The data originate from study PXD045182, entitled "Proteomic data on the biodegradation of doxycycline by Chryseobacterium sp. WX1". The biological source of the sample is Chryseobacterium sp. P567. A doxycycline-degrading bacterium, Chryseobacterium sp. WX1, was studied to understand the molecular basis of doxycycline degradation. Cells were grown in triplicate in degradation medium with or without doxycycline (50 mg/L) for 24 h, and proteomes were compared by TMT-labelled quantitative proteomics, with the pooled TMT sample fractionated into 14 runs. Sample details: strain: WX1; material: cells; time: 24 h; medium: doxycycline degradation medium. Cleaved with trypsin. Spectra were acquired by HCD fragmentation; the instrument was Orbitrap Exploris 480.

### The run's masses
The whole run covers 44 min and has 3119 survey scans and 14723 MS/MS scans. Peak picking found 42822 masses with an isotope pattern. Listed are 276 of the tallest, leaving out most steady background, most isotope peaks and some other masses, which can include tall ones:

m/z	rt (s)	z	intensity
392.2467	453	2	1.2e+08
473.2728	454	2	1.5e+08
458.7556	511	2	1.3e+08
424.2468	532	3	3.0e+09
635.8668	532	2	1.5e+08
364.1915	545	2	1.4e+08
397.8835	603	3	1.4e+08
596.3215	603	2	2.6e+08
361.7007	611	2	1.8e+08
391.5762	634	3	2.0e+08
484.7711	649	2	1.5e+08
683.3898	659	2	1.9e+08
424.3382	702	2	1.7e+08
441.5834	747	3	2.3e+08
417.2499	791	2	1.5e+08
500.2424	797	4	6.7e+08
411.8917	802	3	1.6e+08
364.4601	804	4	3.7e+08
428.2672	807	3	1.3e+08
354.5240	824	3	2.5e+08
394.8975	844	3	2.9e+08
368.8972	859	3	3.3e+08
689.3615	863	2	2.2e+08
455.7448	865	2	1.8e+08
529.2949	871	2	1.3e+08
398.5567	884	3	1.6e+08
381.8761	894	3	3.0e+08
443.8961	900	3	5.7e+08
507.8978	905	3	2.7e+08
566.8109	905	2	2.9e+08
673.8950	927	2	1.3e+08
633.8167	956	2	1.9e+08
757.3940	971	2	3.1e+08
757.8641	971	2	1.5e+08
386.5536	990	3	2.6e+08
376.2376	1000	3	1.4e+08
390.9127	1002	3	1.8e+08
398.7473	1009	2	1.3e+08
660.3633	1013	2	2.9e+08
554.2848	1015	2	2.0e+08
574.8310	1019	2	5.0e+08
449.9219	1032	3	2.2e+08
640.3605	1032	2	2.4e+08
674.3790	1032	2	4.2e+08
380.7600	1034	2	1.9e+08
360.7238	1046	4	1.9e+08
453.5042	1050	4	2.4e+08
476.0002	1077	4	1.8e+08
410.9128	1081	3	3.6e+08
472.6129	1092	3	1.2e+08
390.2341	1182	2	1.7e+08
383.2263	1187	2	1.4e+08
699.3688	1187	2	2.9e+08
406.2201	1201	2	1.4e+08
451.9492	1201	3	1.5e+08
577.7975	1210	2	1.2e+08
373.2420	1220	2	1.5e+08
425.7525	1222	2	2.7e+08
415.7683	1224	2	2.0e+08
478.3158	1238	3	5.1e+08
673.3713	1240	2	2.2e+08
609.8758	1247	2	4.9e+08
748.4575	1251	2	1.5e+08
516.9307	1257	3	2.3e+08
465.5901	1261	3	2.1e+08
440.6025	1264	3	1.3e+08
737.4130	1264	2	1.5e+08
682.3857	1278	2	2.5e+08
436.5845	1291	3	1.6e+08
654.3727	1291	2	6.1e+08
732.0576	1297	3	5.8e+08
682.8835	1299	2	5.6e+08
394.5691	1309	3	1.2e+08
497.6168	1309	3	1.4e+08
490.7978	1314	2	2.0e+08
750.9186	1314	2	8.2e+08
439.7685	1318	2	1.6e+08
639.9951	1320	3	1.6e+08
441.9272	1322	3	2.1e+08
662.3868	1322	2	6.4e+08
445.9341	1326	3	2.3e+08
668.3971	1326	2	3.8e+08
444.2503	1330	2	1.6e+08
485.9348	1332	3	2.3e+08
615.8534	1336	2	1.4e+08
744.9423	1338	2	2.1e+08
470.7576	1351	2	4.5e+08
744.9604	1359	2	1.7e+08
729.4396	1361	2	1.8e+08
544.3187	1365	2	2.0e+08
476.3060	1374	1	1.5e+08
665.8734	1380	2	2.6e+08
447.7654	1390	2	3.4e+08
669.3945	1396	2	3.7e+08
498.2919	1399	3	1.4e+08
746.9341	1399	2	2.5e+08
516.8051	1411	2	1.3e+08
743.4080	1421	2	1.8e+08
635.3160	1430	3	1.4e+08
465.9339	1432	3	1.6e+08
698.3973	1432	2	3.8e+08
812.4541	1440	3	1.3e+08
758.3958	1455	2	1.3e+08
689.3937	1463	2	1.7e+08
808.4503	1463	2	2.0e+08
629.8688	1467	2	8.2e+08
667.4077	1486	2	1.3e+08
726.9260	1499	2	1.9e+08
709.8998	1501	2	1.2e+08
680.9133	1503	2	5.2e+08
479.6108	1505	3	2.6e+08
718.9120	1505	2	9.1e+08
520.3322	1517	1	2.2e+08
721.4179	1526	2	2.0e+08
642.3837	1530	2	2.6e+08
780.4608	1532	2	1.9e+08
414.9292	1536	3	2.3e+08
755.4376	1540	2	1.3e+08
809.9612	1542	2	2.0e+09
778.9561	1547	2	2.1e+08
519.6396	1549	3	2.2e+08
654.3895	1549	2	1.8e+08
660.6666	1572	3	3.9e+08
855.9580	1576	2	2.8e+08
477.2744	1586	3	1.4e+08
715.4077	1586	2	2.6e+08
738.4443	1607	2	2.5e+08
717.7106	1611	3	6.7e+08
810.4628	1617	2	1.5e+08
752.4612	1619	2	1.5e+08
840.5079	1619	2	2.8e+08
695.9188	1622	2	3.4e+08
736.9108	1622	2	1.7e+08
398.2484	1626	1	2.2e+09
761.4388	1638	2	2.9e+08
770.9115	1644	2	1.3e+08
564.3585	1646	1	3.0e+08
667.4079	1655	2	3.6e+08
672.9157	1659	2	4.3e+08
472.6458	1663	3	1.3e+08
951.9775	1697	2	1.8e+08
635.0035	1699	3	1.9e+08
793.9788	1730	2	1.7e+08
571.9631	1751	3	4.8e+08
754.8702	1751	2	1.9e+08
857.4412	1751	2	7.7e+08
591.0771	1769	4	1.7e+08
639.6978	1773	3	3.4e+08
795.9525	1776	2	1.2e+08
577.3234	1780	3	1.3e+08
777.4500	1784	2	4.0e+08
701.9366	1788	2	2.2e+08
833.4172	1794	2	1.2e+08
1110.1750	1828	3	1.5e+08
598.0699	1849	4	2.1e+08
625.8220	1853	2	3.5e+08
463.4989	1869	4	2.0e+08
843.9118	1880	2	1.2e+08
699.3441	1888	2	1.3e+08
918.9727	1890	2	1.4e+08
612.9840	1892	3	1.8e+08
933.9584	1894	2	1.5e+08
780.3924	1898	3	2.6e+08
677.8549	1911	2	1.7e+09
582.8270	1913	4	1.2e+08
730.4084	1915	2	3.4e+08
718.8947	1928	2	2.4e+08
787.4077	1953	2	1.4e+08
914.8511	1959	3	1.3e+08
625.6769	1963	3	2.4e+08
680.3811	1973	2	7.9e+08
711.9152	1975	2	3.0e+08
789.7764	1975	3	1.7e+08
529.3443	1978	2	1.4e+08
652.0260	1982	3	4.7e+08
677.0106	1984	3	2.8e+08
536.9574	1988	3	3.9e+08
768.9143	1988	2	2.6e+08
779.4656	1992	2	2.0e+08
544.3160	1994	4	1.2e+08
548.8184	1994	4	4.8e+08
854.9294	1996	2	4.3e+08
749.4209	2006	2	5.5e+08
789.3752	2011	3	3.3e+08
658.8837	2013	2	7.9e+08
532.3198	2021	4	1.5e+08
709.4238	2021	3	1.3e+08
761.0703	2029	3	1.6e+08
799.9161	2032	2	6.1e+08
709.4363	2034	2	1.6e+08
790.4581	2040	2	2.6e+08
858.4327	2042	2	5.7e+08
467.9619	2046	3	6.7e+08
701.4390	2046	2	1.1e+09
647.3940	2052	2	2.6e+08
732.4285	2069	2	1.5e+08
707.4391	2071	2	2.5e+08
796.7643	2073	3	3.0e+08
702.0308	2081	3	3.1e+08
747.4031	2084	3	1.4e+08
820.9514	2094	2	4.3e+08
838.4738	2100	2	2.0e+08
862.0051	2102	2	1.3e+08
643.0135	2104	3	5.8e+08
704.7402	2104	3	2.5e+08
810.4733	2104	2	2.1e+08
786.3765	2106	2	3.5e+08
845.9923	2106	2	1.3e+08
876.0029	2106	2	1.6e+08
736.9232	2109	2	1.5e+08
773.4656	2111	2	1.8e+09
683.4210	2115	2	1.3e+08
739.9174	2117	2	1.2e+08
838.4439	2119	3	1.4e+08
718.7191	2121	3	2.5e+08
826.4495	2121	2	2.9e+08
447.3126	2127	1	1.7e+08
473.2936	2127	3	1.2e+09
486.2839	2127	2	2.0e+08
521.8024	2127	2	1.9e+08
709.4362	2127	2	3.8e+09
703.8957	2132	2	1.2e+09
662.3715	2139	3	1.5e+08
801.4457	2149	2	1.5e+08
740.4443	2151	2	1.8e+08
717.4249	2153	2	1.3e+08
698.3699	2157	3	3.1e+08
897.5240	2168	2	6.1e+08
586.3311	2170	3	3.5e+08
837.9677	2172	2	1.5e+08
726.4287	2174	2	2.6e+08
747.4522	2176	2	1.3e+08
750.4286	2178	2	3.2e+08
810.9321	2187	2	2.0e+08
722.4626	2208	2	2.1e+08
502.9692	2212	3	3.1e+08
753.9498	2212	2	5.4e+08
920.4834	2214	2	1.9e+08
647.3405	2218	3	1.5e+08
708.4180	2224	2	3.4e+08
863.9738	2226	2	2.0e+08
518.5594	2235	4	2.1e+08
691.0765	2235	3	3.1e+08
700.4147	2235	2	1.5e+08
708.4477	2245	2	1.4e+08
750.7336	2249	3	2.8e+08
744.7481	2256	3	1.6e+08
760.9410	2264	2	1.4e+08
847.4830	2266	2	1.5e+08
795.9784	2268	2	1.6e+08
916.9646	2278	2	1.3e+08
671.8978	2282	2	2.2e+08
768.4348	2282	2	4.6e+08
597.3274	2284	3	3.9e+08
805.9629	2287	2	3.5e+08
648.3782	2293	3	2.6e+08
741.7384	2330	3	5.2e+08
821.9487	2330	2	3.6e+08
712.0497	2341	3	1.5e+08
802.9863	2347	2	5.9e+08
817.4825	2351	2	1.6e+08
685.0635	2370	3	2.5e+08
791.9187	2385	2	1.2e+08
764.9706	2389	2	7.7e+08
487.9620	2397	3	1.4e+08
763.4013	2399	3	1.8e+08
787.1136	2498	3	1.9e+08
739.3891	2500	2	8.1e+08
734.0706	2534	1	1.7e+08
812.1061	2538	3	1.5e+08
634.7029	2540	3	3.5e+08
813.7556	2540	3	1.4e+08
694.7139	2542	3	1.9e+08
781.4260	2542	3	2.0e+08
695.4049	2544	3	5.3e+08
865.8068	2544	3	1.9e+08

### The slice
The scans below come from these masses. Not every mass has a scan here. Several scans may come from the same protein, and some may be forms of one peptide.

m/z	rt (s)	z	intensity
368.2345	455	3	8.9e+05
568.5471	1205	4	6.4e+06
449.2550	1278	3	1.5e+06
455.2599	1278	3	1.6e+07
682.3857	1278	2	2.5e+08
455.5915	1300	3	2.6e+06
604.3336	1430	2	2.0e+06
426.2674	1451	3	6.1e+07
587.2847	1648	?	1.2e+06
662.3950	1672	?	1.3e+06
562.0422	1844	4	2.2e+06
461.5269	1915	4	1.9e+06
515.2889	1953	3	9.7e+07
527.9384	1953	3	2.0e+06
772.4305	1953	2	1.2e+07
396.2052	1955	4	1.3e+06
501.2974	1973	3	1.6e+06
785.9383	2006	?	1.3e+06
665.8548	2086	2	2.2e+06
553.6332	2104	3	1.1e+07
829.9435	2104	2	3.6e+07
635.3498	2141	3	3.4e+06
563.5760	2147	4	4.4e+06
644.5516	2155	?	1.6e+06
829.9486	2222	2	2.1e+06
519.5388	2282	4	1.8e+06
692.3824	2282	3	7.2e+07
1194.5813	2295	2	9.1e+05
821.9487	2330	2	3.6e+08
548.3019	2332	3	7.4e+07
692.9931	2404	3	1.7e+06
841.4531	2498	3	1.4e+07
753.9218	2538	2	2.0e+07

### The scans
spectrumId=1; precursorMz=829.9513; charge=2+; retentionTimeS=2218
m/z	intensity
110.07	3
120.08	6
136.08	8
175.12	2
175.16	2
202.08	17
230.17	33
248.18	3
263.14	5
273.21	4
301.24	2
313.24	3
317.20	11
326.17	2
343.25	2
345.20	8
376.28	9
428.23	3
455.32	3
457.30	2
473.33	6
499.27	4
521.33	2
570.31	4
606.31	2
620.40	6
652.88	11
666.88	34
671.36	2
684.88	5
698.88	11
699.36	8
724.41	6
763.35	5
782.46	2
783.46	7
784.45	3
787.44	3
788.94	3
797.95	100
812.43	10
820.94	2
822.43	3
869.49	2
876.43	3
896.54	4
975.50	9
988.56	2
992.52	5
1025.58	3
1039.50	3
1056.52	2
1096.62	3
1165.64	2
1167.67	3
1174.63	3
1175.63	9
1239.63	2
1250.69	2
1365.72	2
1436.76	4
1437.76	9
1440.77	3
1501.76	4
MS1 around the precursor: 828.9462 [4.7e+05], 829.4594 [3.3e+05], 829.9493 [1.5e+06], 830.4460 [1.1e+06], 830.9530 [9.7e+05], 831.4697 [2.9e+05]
Peptide call: (+229.16)-DM(+15.99)AAELYK(+229.16)PF
Posterior probability: 90%
Alternatives: -
Assigned peaks:
imm F	120.08
imm Y	136.08
cleaved tag	230.17
y2	263.14
a1	317.20
b1	345.20
b2-64	428.23
b3-64	499.27
b4-64	570.31
y3	620.40
b8^2	698.88
b5	763.35
y4	783.46
precursor-64^2	797.95
b6-64	812.43
precursor-18^2	820.94
b6	876.43
y5	896.54
b7-64	975.50
y6	1025.58
b7	1039.50
y7	1096.62
y8	1167.67
y9-64	1250.69

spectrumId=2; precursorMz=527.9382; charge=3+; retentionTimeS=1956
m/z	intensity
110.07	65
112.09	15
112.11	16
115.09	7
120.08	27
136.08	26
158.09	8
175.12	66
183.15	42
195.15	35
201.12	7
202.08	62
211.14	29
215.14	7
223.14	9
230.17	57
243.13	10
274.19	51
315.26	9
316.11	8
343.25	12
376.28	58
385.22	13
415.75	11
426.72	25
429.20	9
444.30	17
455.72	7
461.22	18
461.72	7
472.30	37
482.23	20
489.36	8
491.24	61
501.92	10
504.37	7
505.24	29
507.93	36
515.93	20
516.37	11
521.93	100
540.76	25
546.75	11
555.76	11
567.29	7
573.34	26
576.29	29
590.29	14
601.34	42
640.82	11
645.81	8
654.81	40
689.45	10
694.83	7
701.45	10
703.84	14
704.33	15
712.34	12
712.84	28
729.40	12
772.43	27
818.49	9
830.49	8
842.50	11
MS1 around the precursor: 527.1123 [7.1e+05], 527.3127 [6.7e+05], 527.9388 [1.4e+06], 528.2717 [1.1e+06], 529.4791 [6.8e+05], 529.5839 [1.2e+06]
Peptide call: (+229.16)-IEEAGLEAVEVR with a calcium ion in place of two protons (+37.947 Da); the site is not settled
Posterior probability: 90%
Alternatives: -
Assigned peaks:
imm R-17	112.09
y1-17	158.09
y1	175.12
cleaved tag	230.17
y2	274.19
a1	315.26
b1	343.25
y3-18	385.22
a2	444.30
y8^2	455.72
b2	472.30
y9-18^2	482.23
y9^2	491.24
precursor-18^3	521.93
y10-18^2	546.75
y10^2	555.76
y5	573.34
b3	601.34
b5	729.40

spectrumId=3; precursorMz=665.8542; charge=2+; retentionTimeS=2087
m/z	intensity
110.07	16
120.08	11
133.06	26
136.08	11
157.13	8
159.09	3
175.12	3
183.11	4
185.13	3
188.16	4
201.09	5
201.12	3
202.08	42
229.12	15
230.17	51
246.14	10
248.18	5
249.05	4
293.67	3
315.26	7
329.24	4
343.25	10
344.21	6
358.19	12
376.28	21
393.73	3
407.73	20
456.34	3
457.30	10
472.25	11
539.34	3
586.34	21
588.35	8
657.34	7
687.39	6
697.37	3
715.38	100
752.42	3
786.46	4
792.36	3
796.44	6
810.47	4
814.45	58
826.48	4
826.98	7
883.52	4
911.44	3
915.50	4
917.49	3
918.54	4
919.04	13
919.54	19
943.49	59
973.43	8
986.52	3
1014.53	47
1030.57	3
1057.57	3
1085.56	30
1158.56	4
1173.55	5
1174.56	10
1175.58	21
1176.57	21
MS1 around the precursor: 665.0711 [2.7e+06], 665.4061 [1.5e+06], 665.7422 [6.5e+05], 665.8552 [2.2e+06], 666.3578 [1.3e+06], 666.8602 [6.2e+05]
Peptide call: (+229.16)-NLEEVEAAIN
Posterior probability: 99%
Alternatives: -
Assigned peaks:
y1	133.06
int AI-28	157.13
int AI	185.13
int EA	201.09
y2-17	229.12
cleaved tag	230.17
y2	246.14
b1	344.21
b2	457.30
b3	586.34
precursor-17^2	657.34
a4	687.39
b4-18	697.37
b4	715.38
a5	786.46
b5-18	796.44
b5	814.45
a6	915.50
b6	943.49
b7	1014.53
a8	1057.57
b8	1085.56

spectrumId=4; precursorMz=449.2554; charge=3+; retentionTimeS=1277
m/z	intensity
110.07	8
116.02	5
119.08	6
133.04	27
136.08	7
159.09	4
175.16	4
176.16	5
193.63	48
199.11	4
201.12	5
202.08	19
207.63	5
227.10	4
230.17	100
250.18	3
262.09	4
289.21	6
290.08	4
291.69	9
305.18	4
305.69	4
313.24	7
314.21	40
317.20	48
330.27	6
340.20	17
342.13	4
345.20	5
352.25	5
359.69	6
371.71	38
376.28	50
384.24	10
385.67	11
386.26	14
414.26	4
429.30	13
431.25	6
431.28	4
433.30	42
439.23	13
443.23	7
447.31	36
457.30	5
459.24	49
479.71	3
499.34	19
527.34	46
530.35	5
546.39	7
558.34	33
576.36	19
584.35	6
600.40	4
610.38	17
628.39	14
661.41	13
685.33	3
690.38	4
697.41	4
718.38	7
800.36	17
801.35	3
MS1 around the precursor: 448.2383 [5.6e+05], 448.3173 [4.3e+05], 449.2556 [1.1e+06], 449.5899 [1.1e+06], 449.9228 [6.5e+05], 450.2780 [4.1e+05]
Peptide call: (+229.16)-SPLTC(+57.02)E(-18.01)AK(+229.16)
Posterior probability: 55%
Alternatives: (+229.16)-SPLT(-18.01)C(+57.02)EAK(+229.16) (prob. 35%)
Assigned peaks (best match):
imm C(cam)	133.04
cleaved tag	230.17
a1	289.21
b1	317.20
y4^2	359.69
y1	376.28
a2	386.26
b2	414.26
y2-18	429.30
y2	447.31
a3	499.34
b3	527.34
y3	558.34
b4-18	610.38
b4	628.39
y4	718.38

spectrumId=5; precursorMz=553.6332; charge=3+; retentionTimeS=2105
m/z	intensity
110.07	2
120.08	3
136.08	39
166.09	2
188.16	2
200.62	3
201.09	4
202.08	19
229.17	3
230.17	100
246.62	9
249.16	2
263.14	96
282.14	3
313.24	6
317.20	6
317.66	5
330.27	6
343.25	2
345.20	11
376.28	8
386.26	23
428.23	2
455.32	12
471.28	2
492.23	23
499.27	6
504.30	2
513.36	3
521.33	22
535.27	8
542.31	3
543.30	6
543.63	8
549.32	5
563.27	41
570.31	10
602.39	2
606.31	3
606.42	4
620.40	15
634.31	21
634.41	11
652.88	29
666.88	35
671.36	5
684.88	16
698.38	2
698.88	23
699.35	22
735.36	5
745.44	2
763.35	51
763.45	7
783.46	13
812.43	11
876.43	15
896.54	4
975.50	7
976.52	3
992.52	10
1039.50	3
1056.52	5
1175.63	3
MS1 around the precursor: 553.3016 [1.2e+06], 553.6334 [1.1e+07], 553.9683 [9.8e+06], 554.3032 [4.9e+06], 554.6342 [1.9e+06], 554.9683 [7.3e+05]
Same neutral mass as scan 1, at another charge, but 2 min earlier. Recurring here: that scan's b5, b6, b7, b8^2, y2, y3, y4 and y5.
Peptide call: (+229.16)-DM(+15.99)AAELYK(+229.16)PF
Posterior probability: 99%
Alternatives: -
Assigned peaks:
imm F	120.08
imm Y	136.08
y1	166.09
int AE	201.09
cleaved tag	230.17
y2	263.14
a1	317.20
b1	345.20
b2-64	428.23
int K(+229.16)P	455.32
b2	492.23
b3-64	499.27
int YK(+229.16)	521.33
a3	535.27
b3	563.27
b4-64	570.31
y3-18	602.39
a4	606.31
y3	620.40
b4	634.31
int LYK(+229.16)	634.41
b8^2	698.88
b5-64	699.35
a5	735.36
b5	763.35
int ELYK(+229.16)	763.45
y4	783.46
b6-64	812.43
b6	876.43
y5	896.54
b7-64	975.50
b7	1039.50

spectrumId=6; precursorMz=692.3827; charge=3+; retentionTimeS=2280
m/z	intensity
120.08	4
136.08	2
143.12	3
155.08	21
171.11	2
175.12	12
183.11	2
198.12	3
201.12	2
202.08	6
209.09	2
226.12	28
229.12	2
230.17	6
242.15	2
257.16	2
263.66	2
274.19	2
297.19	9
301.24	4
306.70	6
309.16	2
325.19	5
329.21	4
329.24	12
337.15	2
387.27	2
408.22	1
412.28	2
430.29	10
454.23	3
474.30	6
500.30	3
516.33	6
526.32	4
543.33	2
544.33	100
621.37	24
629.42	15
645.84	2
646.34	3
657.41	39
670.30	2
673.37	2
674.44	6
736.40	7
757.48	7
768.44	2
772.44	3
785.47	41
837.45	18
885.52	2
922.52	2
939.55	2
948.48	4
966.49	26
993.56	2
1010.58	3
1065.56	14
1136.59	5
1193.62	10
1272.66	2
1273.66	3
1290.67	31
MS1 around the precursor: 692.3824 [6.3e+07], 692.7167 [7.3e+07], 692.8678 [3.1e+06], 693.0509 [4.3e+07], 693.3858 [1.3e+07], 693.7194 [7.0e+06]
Peptide call: (+229.16)-VTNIQPGAVETDFSLVR
Posterior probability: 99%
Alternatives: -
Assigned peaks:
imm F	120.08
int AV-28	143.12
int PG	155.08
int AV	171.11
y1	175.12
int SL-18	183.11
int QP-28	198.12
int SL	201.12
int QP	226.12
int VE	229.12
cleaved tag	230.17
int IQ	242.15
y2-17	257.16
y2	274.19
a1	301.24
int PGAV	325.19
b1	329.24
y3	387.27
b2-18	412.28
b2	430.29
int PGAVE	454.23
y4	474.30
a3	516.33
b3-18	526.32
b3	544.33
y5	621.37
a4	629.42
y12^2	645.84
y12^2 M+1	646.34
b4	657.41
y6	736.40
a5	757.48
b5-17	768.44
b5	785.47
y7	837.45
b7-17	922.52
b7	939.55
y8-18	948.48
y8	966.49
b8-17	993.56
b8	1010.58
y9	1065.56
y10	1136.59
y11	1193.62
y12-18	1272.66
y12-18 M+1	1273.66
y12	1290.67

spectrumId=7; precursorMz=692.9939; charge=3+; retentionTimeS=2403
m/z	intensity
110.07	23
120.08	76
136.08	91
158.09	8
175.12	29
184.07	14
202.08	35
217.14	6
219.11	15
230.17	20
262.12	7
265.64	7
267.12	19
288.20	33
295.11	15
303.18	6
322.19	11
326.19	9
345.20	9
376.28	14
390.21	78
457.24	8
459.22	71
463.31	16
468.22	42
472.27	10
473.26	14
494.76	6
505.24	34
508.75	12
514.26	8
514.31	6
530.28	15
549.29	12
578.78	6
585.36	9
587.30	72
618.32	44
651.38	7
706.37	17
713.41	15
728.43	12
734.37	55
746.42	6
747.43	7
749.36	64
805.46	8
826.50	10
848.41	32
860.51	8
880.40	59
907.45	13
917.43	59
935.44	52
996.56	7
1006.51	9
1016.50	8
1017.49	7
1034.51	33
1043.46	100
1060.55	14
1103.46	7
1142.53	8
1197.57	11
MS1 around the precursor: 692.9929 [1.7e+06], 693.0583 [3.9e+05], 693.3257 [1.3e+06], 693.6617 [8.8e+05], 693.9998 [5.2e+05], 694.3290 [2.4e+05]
Peptide call: (+229.16)-DQGGFNSVYMMLDSGAR
Posterior probability: 99%
Alternatives: -
Assigned peaks:
imm F	120.08
imm Y	136.08
y1-17	158.09
y1	175.12
cleaved tag	230.17
int FN	262.12
int YM-28	267.12
int YM	295.11
y3	303.18
b1	345.20
y4	390.21
b2	473.26
y5	505.24
b3	530.28
b4	587.30
y6	618.32
a5	706.37
b5	734.37
y7	749.36
b6	848.41
y8	880.40
a7	907.45
b7-18	917.43
b7	935.44
a8	1006.51
b8-18	1016.50
b8-17	1017.49
b8	1034.51
y9	1043.46
y10	1142.53
b9	1197.57

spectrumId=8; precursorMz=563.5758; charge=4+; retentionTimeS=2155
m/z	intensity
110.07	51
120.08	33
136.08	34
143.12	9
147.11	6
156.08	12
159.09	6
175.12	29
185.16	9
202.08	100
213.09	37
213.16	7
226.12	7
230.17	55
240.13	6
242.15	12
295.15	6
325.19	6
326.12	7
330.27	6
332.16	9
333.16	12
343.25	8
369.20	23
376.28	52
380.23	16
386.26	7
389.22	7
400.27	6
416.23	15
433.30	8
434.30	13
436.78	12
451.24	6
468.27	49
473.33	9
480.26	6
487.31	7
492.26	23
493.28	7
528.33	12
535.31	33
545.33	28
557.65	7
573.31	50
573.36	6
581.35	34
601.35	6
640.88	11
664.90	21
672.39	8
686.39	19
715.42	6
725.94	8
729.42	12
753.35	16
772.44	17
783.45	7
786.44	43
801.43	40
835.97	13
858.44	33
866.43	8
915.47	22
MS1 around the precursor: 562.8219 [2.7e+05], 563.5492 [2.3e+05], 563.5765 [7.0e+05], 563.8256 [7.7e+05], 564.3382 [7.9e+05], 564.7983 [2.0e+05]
Peptide call: (+229.16)-IDDLN(+0.98)GLK(+229.16)ENVIVGHR
Posterior probability: 99%
Alternatives: -
Assigned peaks:
imm H	110.07
y1	175.12
cleaved tag	230.17
y2-17	295.15
b1	343.25
y3	369.20
y7-17^2	389.22
y4-17	451.24
y4	468.27
b3	573.31
y5	581.35
int K(+229.16)EN	601.35
y9^2	640.88
b8^2	664.90
b4	686.39
y11^2	725.94
b9^2	729.42
y12^2	783.45
b10^2	786.44
b5	801.43
b11^2	835.97
b6	858.44

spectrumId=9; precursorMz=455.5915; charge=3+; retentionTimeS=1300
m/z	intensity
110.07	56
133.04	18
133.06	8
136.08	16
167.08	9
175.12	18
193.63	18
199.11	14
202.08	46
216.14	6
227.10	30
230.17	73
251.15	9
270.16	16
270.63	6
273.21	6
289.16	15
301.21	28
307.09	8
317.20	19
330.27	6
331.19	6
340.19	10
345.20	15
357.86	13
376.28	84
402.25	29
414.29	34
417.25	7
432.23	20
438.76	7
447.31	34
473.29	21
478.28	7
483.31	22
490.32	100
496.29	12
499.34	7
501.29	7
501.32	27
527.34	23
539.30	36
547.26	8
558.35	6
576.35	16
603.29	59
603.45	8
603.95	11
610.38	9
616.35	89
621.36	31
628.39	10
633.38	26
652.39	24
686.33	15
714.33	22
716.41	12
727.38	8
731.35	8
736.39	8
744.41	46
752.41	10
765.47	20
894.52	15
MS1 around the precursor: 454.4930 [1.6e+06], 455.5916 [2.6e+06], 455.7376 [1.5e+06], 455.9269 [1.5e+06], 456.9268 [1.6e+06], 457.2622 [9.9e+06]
Peptide call: (+229.16)-SPLTC(+57.02)EAK(+229.16) isolated at M+1
Posterior probability: 90%
Alternatives: -
Assigned peaks:
imm C(cam)	133.04
cleaved tag	230.17
b1	317.20
y1	376.28
y2	447.31
a3	499.34
b3	527.34
y3-18	558.35
y3	576.35
b4-18	610.38
b4	628.39
y4	736.39
Another precursor seems to contribute: (+229.16)-ALSDQMNK(+229.16) [z=3] - b2 414.29, y2 490.32, b3 501.32, b4 616.35, y3 621.36, b5 744.41

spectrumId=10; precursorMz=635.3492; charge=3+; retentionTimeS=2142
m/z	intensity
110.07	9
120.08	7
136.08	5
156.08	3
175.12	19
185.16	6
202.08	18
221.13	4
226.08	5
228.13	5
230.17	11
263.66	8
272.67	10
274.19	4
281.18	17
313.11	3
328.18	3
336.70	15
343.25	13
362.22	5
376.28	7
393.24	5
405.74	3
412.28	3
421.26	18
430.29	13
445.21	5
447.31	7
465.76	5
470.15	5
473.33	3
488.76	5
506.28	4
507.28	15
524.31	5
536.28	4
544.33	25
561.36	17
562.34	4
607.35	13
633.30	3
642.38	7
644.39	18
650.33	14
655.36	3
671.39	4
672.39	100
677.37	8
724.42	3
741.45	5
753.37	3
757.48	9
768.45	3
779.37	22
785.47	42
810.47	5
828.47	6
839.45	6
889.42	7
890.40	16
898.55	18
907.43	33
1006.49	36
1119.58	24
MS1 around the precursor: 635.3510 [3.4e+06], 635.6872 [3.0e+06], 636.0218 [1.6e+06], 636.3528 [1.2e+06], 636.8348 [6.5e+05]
Peptide call: (+229.16)-LSNQILVQENDFVR
Posterior probability: 90%
Alternatives: -
Assigned peaks:
imm F	120.08
y1	175.12
int VQ	228.13
cleaved tag	230.17
y2	274.19
b1	343.25
b2-18	412.28
y3	421.26
b2	430.29
y7-18^2	445.21
y4	536.28
b3	544.33
y5-17	633.30
a4	644.39
y5	650.33
b4-17	655.36
b4	672.39
a5	757.48
b5-17	768.45
y6	779.37
b5	785.47
y7-18	889.42
y7-17	890.40
b6	898.55
y7	907.43
y8	1006.49
y9	1119.58
Another precursor seems to contribute: (+229.16)-IGNAGVSIATLDDAK(+229.16) [z=3] - y1 376.28, y2 447.31, y3 562.34, b5 642.38, y4 677.37, b6 741.45, b7 828.47

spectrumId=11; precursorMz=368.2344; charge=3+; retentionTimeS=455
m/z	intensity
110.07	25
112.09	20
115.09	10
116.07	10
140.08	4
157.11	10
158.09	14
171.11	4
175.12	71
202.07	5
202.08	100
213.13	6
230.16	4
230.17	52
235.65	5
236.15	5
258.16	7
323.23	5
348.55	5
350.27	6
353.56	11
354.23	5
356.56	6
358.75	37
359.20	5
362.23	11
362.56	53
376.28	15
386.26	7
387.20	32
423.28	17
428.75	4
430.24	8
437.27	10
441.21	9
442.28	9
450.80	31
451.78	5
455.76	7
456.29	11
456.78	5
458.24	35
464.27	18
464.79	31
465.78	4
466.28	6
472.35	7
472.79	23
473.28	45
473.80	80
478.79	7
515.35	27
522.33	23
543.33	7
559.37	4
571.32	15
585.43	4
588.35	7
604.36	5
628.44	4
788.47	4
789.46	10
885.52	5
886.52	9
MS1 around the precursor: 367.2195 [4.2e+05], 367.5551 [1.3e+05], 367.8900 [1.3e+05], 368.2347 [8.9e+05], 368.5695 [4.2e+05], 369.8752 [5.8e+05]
Peptide call: RTEALK(+229.16)R
Posterior probability: 99%
Alternatives: -
Assigned peaks:
imm R-17	112.09
y1-18	157.11
y1-17	158.09
y1	175.12
cleaved tag	230.17
b2	258.16
y3^2	323.23
y4^2	358.75
a3	359.20
precursor-18^3	362.23
precursor-17^3	362.56
b3	387.20
y5^2	423.28
a4	430.24
b4-17	441.21
b4	458.24
b6^2	464.79
y6^2	473.80
y2-17	515.35
a5	543.33
b5	571.32
y3-17	628.44

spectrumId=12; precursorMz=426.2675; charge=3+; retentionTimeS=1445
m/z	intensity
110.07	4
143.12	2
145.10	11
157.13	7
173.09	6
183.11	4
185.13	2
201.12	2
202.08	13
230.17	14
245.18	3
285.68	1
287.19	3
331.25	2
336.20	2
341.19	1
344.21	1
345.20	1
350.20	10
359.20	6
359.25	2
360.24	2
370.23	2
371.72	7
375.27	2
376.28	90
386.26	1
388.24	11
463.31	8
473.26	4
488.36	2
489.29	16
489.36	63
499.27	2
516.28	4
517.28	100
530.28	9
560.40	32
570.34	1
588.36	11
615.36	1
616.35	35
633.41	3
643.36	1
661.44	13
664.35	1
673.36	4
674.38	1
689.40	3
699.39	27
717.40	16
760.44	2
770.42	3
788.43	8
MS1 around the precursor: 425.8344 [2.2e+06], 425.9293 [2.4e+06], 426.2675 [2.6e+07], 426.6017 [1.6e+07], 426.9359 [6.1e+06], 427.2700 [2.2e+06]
Peptide call: (+229.16)-GTEVTALK(+229.16)
Posterior probability: 99%
Alternatives: -
Assigned peaks:
int TA-28	145.10
int AL-28	157.13
int TA	173.09
int VT-18	183.11
int AL	185.13
int VT	201.12
cleaved tag	230.17
y2^2	245.18
b1	287.19
y1-17	359.25
a2	360.24
b2-18	370.23
y1	376.28
b2	388.24
a3	489.29
y2	489.36
b3-18	499.27
b3	517.28
y3	560.40
a4	588.36
b4	616.35
y4	661.44
a5	689.40
b5-18	699.39
b5	717.40
a6	760.44
b6-18	770.42
b6	788.43

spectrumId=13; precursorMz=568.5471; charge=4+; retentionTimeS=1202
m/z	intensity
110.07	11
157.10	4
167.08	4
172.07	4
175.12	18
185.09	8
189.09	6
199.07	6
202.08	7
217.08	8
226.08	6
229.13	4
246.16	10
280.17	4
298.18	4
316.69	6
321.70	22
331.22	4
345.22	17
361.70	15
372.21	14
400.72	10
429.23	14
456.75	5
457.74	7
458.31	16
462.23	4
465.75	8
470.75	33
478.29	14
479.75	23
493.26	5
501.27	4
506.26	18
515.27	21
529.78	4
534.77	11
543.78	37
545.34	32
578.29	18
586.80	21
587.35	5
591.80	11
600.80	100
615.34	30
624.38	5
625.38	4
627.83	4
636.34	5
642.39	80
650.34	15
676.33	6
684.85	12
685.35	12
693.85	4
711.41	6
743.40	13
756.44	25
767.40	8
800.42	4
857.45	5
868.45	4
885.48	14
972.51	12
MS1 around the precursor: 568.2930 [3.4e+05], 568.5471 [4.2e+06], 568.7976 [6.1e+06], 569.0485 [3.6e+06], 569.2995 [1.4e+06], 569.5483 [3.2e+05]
Peptide call: (+229.16)-TFHQGGTAGNVSENPSIVAR
Posterior probability: 99%
Alternatives: -
Assigned peaks:
imm H	110.07
int PS-28	157.10
int PS-18	167.08
int GN	172.07
y1	175.12
int PS	185.09
int SE-28	189.09
int SE-18	199.07
int SE	217.08
y2-17	229.13
y2	246.16
int PSI-18	280.17
int PSI	298.18
y6^2	321.70
b1	331.22
y3	345.22
b4^2	372.21
b5^2	400.72
b6^2	429.23
y4	458.31
b7-18^2	470.75
b2	478.29
b7^2	479.75
b8-18^2	506.26
b8^2	515.27
b9-18^2	534.77
b9^2	543.78
y5	545.34
a3	587.35
b10-18^2	591.80
b10^2	600.80
b3	615.34
y6-18	624.38
y6	642.39
b11^2	650.34
b12-18^2	684.85
b12-18^2 M+1	685.35
b12^2	693.85
b4	743.40
y7	756.44
b5	800.42
b6	857.45
y8-17	868.45
y8	885.48
y9	972.51

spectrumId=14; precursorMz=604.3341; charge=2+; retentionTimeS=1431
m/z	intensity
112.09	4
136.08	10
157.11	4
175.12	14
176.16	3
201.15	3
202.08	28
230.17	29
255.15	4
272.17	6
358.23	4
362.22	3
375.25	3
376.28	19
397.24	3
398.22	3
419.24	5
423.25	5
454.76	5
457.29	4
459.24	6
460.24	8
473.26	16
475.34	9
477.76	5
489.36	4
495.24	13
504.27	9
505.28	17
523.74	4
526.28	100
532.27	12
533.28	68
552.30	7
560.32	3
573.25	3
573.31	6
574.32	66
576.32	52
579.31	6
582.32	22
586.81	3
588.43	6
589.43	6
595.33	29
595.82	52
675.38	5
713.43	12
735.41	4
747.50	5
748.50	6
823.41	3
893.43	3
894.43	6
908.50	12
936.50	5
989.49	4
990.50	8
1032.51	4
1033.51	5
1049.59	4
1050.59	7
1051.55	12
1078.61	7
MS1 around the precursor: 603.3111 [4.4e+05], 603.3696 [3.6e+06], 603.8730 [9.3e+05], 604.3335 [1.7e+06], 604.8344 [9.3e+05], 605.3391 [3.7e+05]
Peptide call: (+229.16)-AGDITGGLPR with a sodium ion in place of a proton (+21.982 Da); the site is not settled
Posterior probability: 55%
Alternatives: none of these (prob. 45%)
Assigned peaks:
imm R-17	112.09
y1-18	157.11
y1	175.12
cleaved tag	230.17
y2-17	255.15
y2	272.17
b2	358.23
b3	495.24
precursor-18^2	595.33
precursor-17^2	595.82
y7	713.43
b7	823.41
a8	908.50
b8	936.50

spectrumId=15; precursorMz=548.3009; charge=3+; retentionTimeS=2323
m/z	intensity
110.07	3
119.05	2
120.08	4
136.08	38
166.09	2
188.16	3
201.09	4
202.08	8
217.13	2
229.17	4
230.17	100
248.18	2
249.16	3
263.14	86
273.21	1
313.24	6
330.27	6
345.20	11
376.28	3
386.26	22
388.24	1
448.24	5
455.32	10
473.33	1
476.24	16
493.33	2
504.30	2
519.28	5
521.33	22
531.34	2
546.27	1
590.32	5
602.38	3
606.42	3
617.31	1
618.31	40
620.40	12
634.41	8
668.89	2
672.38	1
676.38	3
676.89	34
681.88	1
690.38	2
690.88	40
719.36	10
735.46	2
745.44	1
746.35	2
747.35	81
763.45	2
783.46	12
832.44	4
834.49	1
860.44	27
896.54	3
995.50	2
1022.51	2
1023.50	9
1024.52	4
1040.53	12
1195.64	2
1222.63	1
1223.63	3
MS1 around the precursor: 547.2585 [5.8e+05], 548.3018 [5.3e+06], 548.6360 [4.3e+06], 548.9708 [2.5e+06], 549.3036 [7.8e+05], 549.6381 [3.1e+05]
Relative to scan 5, the neutral mass is about 16.00 Da lighter. Shared peaks include scan 5's b1, y1, y2, y3, y4 and y5. Moved by the same mass: that scan's b2 to 476.24, b4 to 618.31, b5 to 747.35, b6 to 860.44, b7 to 1023.50.
Peptide call: (+229.16)-DMAAELYK(+229.16)PF
Posterior probability: 99%
Alternatives: -
Assigned peaks:
imm F	120.08
imm Y	136.08
y1	166.09
int AE	201.09
cleaved tag	230.17
y2	263.14
b1	345.20
a2	448.24
int K(+229.16)P	455.32
b2	476.24
int YK(+229.16)-28	493.33
a3	519.28
int YK(+229.16)	521.33
a4	590.32
y3-18	602.38
b4	618.31
y3	620.40
int LYK(+229.16)	634.41
b8-18^2	681.88
b8^2	690.88
a5	719.36
b5	747.35
int ELYK(+229.16)	763.45
y4	783.46
a6	832.44
b6	860.44
y5	896.54
a7	995.50
b7	1023.50

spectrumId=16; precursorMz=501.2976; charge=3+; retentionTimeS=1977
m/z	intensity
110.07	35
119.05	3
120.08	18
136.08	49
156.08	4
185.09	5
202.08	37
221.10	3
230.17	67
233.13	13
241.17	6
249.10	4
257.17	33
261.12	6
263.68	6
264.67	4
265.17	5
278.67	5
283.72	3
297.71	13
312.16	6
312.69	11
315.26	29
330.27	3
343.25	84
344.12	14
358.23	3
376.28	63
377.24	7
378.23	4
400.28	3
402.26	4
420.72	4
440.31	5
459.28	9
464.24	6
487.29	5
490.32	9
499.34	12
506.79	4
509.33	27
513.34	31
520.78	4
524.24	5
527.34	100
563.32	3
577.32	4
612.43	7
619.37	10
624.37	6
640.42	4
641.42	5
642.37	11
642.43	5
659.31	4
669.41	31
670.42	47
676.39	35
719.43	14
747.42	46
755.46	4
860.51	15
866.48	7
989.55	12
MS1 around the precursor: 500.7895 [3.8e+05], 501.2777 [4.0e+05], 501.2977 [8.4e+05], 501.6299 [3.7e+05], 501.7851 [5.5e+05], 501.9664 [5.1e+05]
Peptide call: (+229.16)-FLEGALEHK(+229.16)
Posterior probability: 99%
Alternatives: -
Assigned peaks:
imm H	110.07
imm F	120.08
cleaved tag	230.17
y2^2	257.17
y3-18^2	312.69
y1	376.28
b1	377.24
y4^2	378.23
b2	490.32
y7^2	506.79
y2	513.34
y8^2	563.32
b3	619.37
y3-18	624.37
b4	676.39
a5	719.43
b5	747.42
y4	755.46
b6	860.51
b7	989.55

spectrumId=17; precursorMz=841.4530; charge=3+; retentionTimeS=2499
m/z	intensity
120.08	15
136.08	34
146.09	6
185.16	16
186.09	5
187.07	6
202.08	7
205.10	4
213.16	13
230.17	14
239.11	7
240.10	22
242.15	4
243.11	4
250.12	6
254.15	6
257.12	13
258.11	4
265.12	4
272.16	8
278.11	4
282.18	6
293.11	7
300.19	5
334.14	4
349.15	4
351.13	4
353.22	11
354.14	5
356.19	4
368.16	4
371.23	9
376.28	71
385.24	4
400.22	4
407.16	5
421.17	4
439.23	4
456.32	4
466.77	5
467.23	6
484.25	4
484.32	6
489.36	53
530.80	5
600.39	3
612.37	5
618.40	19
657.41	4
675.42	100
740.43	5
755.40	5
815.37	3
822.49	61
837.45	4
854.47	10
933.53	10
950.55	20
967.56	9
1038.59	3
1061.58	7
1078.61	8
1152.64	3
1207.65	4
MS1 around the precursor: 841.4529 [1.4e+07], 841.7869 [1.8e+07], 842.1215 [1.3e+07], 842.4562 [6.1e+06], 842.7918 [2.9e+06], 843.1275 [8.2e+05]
Peptide call: VLSALQQNIANYEQQFGEIK(+229.16)
Posterior probability: 99%
Alternatives: -
Assigned peaks:
imm F	120.08
imm Y	136.08
a2	185.16
int AN	186.09
int GE	187.07
int FG	205.10
b2	213.16
cleaved tag	230.17
int EQ-18	240.10
int LQ	242.15
int QN	243.11
int NY-28	250.12
int LSA-18	254.15
int QQ	257.12
int EQ	258.11
int YE-28	265.12
int LSA	272.16
int NY	278.11
b3-18	282.18
int YE	293.11
b3	300.19
int FGE	334.14
int ANY	349.15
b4-18	353.22
int QNI	356.19
b4	371.23
y1	376.28
int LSAL	385.24
int SALQ	400.22
int NYE	407.16
int YEQ	421.17
a5	456.32
y6-18^2	466.77
int LQQN	484.25
b5	484.32
y2	489.36
y7-18^2	530.80
y3-18	600.39
b6	612.37
y3	618.40
y4-18	657.41
y4	675.42
b7	740.43
y5	822.49
b8-17	837.45
b8	854.47
y6-17	933.53
y6	950.55
b9	967.56
b10	1038.59
y7-17	1061.58
y7	1078.61
b11	1152.64
y8	1207.65

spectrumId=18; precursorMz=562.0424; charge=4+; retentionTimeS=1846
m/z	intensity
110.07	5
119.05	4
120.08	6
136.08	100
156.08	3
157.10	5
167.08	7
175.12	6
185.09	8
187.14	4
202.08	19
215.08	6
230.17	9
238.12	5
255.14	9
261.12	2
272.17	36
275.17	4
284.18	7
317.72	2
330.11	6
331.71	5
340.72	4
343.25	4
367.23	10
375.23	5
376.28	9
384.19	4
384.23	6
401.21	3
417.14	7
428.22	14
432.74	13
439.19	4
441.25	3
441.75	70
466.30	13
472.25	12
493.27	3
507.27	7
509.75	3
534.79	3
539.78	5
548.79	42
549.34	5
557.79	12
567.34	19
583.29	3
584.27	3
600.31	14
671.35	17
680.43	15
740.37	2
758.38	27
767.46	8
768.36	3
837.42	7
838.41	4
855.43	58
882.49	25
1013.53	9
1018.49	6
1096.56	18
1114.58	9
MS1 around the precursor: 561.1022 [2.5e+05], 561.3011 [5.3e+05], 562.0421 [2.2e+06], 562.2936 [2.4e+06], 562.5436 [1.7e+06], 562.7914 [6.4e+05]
Peptide call: (+229.16)-HVTISDMTIYPSAQAEPR
Posterior probability: 99%
Alternatives: -
Assigned peaks:
imm H	110.07
imm Y	136.08
int PS-28	157.10
int PS-18	167.08
y1	175.12
int PS	185.09
cleaved tag	230.17
y2-17	255.14
int YP	261.12
y2	272.17
b3-18^2	275.17
b3^2	284.18
b4-18^2	331.71
b4^2	340.72
b1	367.23
b5-18^2	375.23
y3-17	384.19
b5^2	384.23
y3	401.21
y8^2	428.22
b6-18^2	432.74
b6^2	441.75
b2	466.30
y4	472.25
b7^2	507.27
y9^2	509.75
b8-18^2	548.79
b3-18	549.34
b8^2	557.79
b3	567.34
y5-17	583.29
int PSAQAE	584.27
y5	600.31
y6	671.35
b4	680.43
y7-18	740.37
y7	758.38
b5	767.46
y8-18	837.42
y8-17	838.41
y8	855.43
b6	882.49
b7	1013.53
y9	1018.49
b8-18	1096.56
b8	1114.58

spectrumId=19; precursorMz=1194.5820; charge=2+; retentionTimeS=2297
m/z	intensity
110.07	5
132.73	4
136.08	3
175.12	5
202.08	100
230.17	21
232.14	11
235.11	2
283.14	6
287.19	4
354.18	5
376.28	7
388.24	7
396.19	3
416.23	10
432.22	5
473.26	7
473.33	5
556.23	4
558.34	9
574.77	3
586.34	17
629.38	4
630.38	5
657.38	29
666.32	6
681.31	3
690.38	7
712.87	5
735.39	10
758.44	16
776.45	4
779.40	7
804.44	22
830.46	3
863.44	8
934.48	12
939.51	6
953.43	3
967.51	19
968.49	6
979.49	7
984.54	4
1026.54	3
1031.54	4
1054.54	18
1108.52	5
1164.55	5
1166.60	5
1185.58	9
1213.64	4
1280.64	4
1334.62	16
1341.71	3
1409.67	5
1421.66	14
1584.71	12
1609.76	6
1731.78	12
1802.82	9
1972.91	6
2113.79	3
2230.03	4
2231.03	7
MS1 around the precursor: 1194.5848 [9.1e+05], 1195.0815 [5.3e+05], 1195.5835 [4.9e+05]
Peptide call: (+229.16)-GEGLAFYSPEEAEIAYAEGR
Posterior probability: 99%
Alternatives: -
Assigned peaks:
imm Y	136.08
y1	175.12
cleaved tag	230.17
y2	232.14
int AY	235.11
b1	287.19
a2	388.24
b2	416.23
y4	432.22
b3	473.26
int PEEAE	556.23
a4	558.34
b4	586.34
a5	629.38
b5	657.38
y6	666.32
a6	776.45
y7	779.40
b6	804.44
a7	939.51
b7	967.51
y9	979.49
a8	1026.54
b8	1054.54
y10	1108.52
precursor-18^2	1185.58
b10	1280.64
y12	1334.62
b11	1409.67
y13	1421.66
y14	1584.71
b13	1609.76
y15	1731.78
y16	1802.82
y18	1972.91

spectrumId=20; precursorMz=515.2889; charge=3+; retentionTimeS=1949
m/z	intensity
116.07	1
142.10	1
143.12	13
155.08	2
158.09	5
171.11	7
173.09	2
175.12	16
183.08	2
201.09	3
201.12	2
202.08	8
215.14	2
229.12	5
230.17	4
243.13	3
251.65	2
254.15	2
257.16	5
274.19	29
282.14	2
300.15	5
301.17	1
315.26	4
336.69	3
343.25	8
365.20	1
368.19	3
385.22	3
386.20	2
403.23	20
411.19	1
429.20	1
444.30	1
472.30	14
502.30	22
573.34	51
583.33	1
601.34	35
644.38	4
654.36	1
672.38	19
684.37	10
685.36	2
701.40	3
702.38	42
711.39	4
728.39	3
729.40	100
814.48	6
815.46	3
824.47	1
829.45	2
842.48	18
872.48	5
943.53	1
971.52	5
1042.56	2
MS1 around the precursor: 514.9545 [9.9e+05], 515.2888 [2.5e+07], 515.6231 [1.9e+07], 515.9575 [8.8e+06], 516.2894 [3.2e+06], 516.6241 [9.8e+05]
Compared with scan 2, the neutral mass is about 37.95 Da lighter. Shared peaks include that scan's b1, b2, b3, b5, y1, y2 and y5.
Peptide call: (+229.16)-IEEAGLEAVEVR
Posterior probability: 99%
Alternatives: -
Assigned peaks:
int GL-28	143.12
y1-17	158.09
int GL	171.11
int EA-28	173.09
y1	175.12
int EA-18	183.08
int EA	201.09
int VE-28	201.12
int LE-28	215.14
int VE	229.12
cleaved tag	230.17
int LE	243.13
y4^2	251.65
y2-17	257.16
y2	274.19
int GLE-18	282.14
int GLE	300.15
a1	315.26
b1	343.25
y3-18	385.22
y3-17	386.20
y3	403.23
int EAVE	429.20
a2	444.30
b2	472.30
y4	502.30
y5	573.34
b3-18	583.33
b3	601.34
a4	644.38
b4-18	654.36
b4	672.38
y6-18	684.37
a5	701.40
y6	702.38
b5-18	711.39
b5	729.40
a6	814.48
y7	815.46
b6-18	824.47
b6	842.48
y8	872.48
a7	943.53
b7	971.52
b8	1042.56

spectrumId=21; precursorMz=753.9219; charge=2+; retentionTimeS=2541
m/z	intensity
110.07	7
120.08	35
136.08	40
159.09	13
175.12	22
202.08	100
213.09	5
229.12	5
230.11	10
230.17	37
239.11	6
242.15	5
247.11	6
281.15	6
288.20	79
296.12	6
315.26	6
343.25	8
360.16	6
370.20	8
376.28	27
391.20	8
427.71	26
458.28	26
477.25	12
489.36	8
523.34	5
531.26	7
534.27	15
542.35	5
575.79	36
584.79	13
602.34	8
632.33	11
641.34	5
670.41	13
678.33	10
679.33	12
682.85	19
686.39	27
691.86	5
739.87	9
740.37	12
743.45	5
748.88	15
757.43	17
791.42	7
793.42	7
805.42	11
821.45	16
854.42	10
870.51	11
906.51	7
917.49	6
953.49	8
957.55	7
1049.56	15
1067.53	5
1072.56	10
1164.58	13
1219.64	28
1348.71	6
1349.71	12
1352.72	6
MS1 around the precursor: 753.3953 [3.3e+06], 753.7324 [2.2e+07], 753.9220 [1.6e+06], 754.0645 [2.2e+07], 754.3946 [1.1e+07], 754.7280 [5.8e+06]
Peptide call: (+229.16)-IDLDALSFDLR
Posterior probability: 95%
Alternatives: -
Assigned peaks:
imm F	120.08
y1	175.12
cleaved tag	230.17
y2	288.20
a1	315.26
b1	343.25
b2	458.28
b4	686.39
b5	757.43
y7	821.45
b6	870.51
b7	957.55
y9	1049.56
b9	1219.64

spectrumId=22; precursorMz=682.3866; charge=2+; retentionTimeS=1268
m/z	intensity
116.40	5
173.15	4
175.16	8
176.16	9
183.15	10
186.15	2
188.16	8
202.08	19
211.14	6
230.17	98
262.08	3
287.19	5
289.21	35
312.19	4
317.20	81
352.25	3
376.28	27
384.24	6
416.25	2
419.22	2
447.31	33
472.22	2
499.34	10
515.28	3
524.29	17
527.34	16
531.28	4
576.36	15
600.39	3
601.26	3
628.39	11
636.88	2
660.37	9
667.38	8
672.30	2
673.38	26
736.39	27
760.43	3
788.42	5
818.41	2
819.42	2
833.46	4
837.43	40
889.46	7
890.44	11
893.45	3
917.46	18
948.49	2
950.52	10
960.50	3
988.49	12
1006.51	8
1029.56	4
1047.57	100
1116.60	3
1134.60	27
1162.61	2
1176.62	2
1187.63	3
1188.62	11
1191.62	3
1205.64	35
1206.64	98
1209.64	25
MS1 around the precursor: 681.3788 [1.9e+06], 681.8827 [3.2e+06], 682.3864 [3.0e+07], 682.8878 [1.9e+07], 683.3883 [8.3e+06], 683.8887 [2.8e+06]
Peptide call: (+229.16)-SPLTC(+57.02)EAK(+229.16)
Posterior probability: 99%
Alternatives: -
Assigned peaks:
int PL-28	183.15
int PL	211.14
cleaved tag	230.17
int TC(+57.02)	262.08
a1	289.21
int PLT	312.19
b1	317.20
y1	376.28
y5^2	419.22
y2	447.31
int PLTC(+57.02)	472.22
a3	499.34
y7-18^2	515.28
y7^2	524.29
b3	527.34
y3	576.36
a4	600.39
int PLTC(+57.02)E	601.26
b4	628.39
int PLTC(+57.02)EA	672.30
precursor-18^2	673.38
y4	736.39
a5	760.43
b5	788.42
y5-18	819.42
y5	837.43
b6	917.46
y6	950.52
a7	960.50
b7	988.49
y7-18	1029.56
y7	1047.57

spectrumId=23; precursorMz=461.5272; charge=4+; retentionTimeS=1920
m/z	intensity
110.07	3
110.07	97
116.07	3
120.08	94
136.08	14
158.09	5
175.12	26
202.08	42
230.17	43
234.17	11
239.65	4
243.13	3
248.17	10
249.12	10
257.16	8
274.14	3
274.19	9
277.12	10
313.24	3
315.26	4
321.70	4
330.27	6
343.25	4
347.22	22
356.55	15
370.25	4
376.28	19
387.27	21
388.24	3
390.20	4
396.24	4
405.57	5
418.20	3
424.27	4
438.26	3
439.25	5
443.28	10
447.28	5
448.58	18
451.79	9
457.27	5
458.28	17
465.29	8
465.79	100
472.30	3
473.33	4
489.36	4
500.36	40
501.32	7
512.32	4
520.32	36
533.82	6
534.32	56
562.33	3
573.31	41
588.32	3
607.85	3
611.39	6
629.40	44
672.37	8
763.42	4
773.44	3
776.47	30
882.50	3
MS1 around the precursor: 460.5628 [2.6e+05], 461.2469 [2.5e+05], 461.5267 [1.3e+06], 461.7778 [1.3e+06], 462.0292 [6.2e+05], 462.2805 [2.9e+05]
Peptide call: (+229.16)-IDDK(+229.16)HFEIIVR
Posterior probability: 99%
Alternatives: -
Assigned peaks:
imm H	110.07
imm F	120.08
y1-17	158.09
y1	175.12
cleaved tag	230.17
int EI	243.13
int FE-28	249.12
y2-17	257.16
y2	274.19
int FE	277.12
a1	315.26
b1	343.25
b5^3	356.55
y3-17	370.25
y3	387.27
int FEI	390.20
b6^3	405.57
y8^3	424.27
b7^3	448.58
y7^2	457.27
b2	458.28
b4^2	465.79
y4	500.36
b5^2	534.32
b3	573.31
int DDK(+229.16)	588.32
b6^2	607.85
y5-18	611.39
y5	629.40
b7^2	672.37
y6	776.47

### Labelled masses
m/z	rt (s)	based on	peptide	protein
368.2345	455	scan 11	RTEALK(+229.16)R	rpoC
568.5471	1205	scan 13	(+229.16)-TFHQGGTAGNVSENPSIVAR	rpoC
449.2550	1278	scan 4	(+229.16)-SPLTC(+57.02)E(-18.01)AK(+229.16) (site uncertain)	rpoC
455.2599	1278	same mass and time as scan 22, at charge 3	(+229.16)-SPLTC(+57.02)EAK(+229.16)	rpoC
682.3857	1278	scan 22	(+229.16)-SPLTC(+57.02)EAK(+229.16)	rpoC
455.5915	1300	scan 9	(+229.16)-SPLTC(+57.02)EAK(+229.16) isolated at M+1	rpoC
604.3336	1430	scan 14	(+229.16)-AGDITGGLPR + a sodium ion in place of a proton (+21.982 Da) (site open) (uncertain)	rpoC, if the peptide is right
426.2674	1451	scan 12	(+229.16)-GTEVTALK(+229.16)	rpoC
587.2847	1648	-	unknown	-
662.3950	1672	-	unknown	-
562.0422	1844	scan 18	(+229.16)-HVTISDMTIYPSAQAEPR	SDR family NAD(P)-dependent oxidoreductase (A0A411DS69)
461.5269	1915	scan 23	(+229.16)-IDDK(+229.16)HFEIIVR	rpoC
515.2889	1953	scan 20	(+229.16)-IEEAGLEAVEVR	rpoC
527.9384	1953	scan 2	(+229.16)-IEEAGLEAVEVR plus a calcium ion in place of two protons (+37.947 Da), site not determined	rpoC
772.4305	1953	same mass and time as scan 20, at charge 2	(+229.16)-IEEAGLEAVEVR	rpoC
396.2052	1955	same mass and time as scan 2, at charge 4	(+229.16)-IEEAGLEAVEVR with a calcium ion in place of two protons (+37.947 Da) (unlocalised)	rpoC
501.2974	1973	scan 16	(+229.16)-FLEGALEHK(+229.16)	rpoC
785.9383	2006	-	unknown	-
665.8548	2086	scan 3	(+229.16)-NLEEVEAAIN	SDR family NAD(P)-dependent oxidoreductase (A0A411DS69)
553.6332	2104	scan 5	(+229.16)-DM(+15.99)AAELYK(+229.16)PF	rpoC
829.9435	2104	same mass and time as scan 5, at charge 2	(+229.16)-DM(+15.99)AAELYK(+229.16)PF	rpoC
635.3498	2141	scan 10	(+229.16)-LSNQILVQENDFVR	rpoC
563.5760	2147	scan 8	(+229.16)-IDDLN(+0.98)GLK(+229.16)ENVIVGHR	rpoC
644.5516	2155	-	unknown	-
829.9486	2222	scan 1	(+229.16)-DM(+15.99)AAELYK(+229.16)PF	rpoC
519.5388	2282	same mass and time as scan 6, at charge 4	(+229.16)-VTNIQPGAVETDFSLVR	SDR family NAD(P)-dependent oxidoreductase (A0A411DS69)
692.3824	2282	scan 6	(+229.16)-VTNIQPGAVETDFSLVR	SDR family NAD(P)-dependent oxidoreductase (A0A411DS69)
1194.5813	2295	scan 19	(+229.16)-GEGLAFYSPEEAEIAYAEGR	rpoC
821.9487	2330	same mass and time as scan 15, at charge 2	(+229.16)-DMAAELYK(+229.16)PF	rpoC
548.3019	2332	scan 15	(+229.16)-DMAAELYK(+229.16)PF	rpoC
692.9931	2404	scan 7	(+229.16)-DQGGFNSVYMMLDSGAR	rpoC
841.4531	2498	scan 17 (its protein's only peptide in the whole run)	VLSALQQNIANYEQQFGEIK(+229.16)	DUF3467 domain-containing protein (A0A1Z3W4W6) (rests on one peptide)
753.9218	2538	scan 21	(+229.16)-IDLDALSFDLR	rpoC

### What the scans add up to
- Scans 1, 2, 4, 5, 7, 8, 9, 10, 11, 12, 13, 15, 16, 19, 20, 21, 22 and 23: 13 peptides of DNA-directed RNA polymerase subunit beta' (rpoC, A0A411DI51, Chryseobacterium indologenes). These scans cover residues 202-212, 224-230, 385-394, 541-560, 716-732, 826-833, 879-898, 941-960, 1191-1204, 1247-1257, 1273-1281 and 1381-1396 of its 1421 residues. Scan 14 may belong here too.
- Scans 3, 6 and 18: 3 peptides of SDR family NAD(P)-dependent oxidoreductase (EU348_19190, A0A411DS69, Chryseobacterium indologenes). These scans cover residues 60-69, 175-191 and 227-244 of its 249 residues.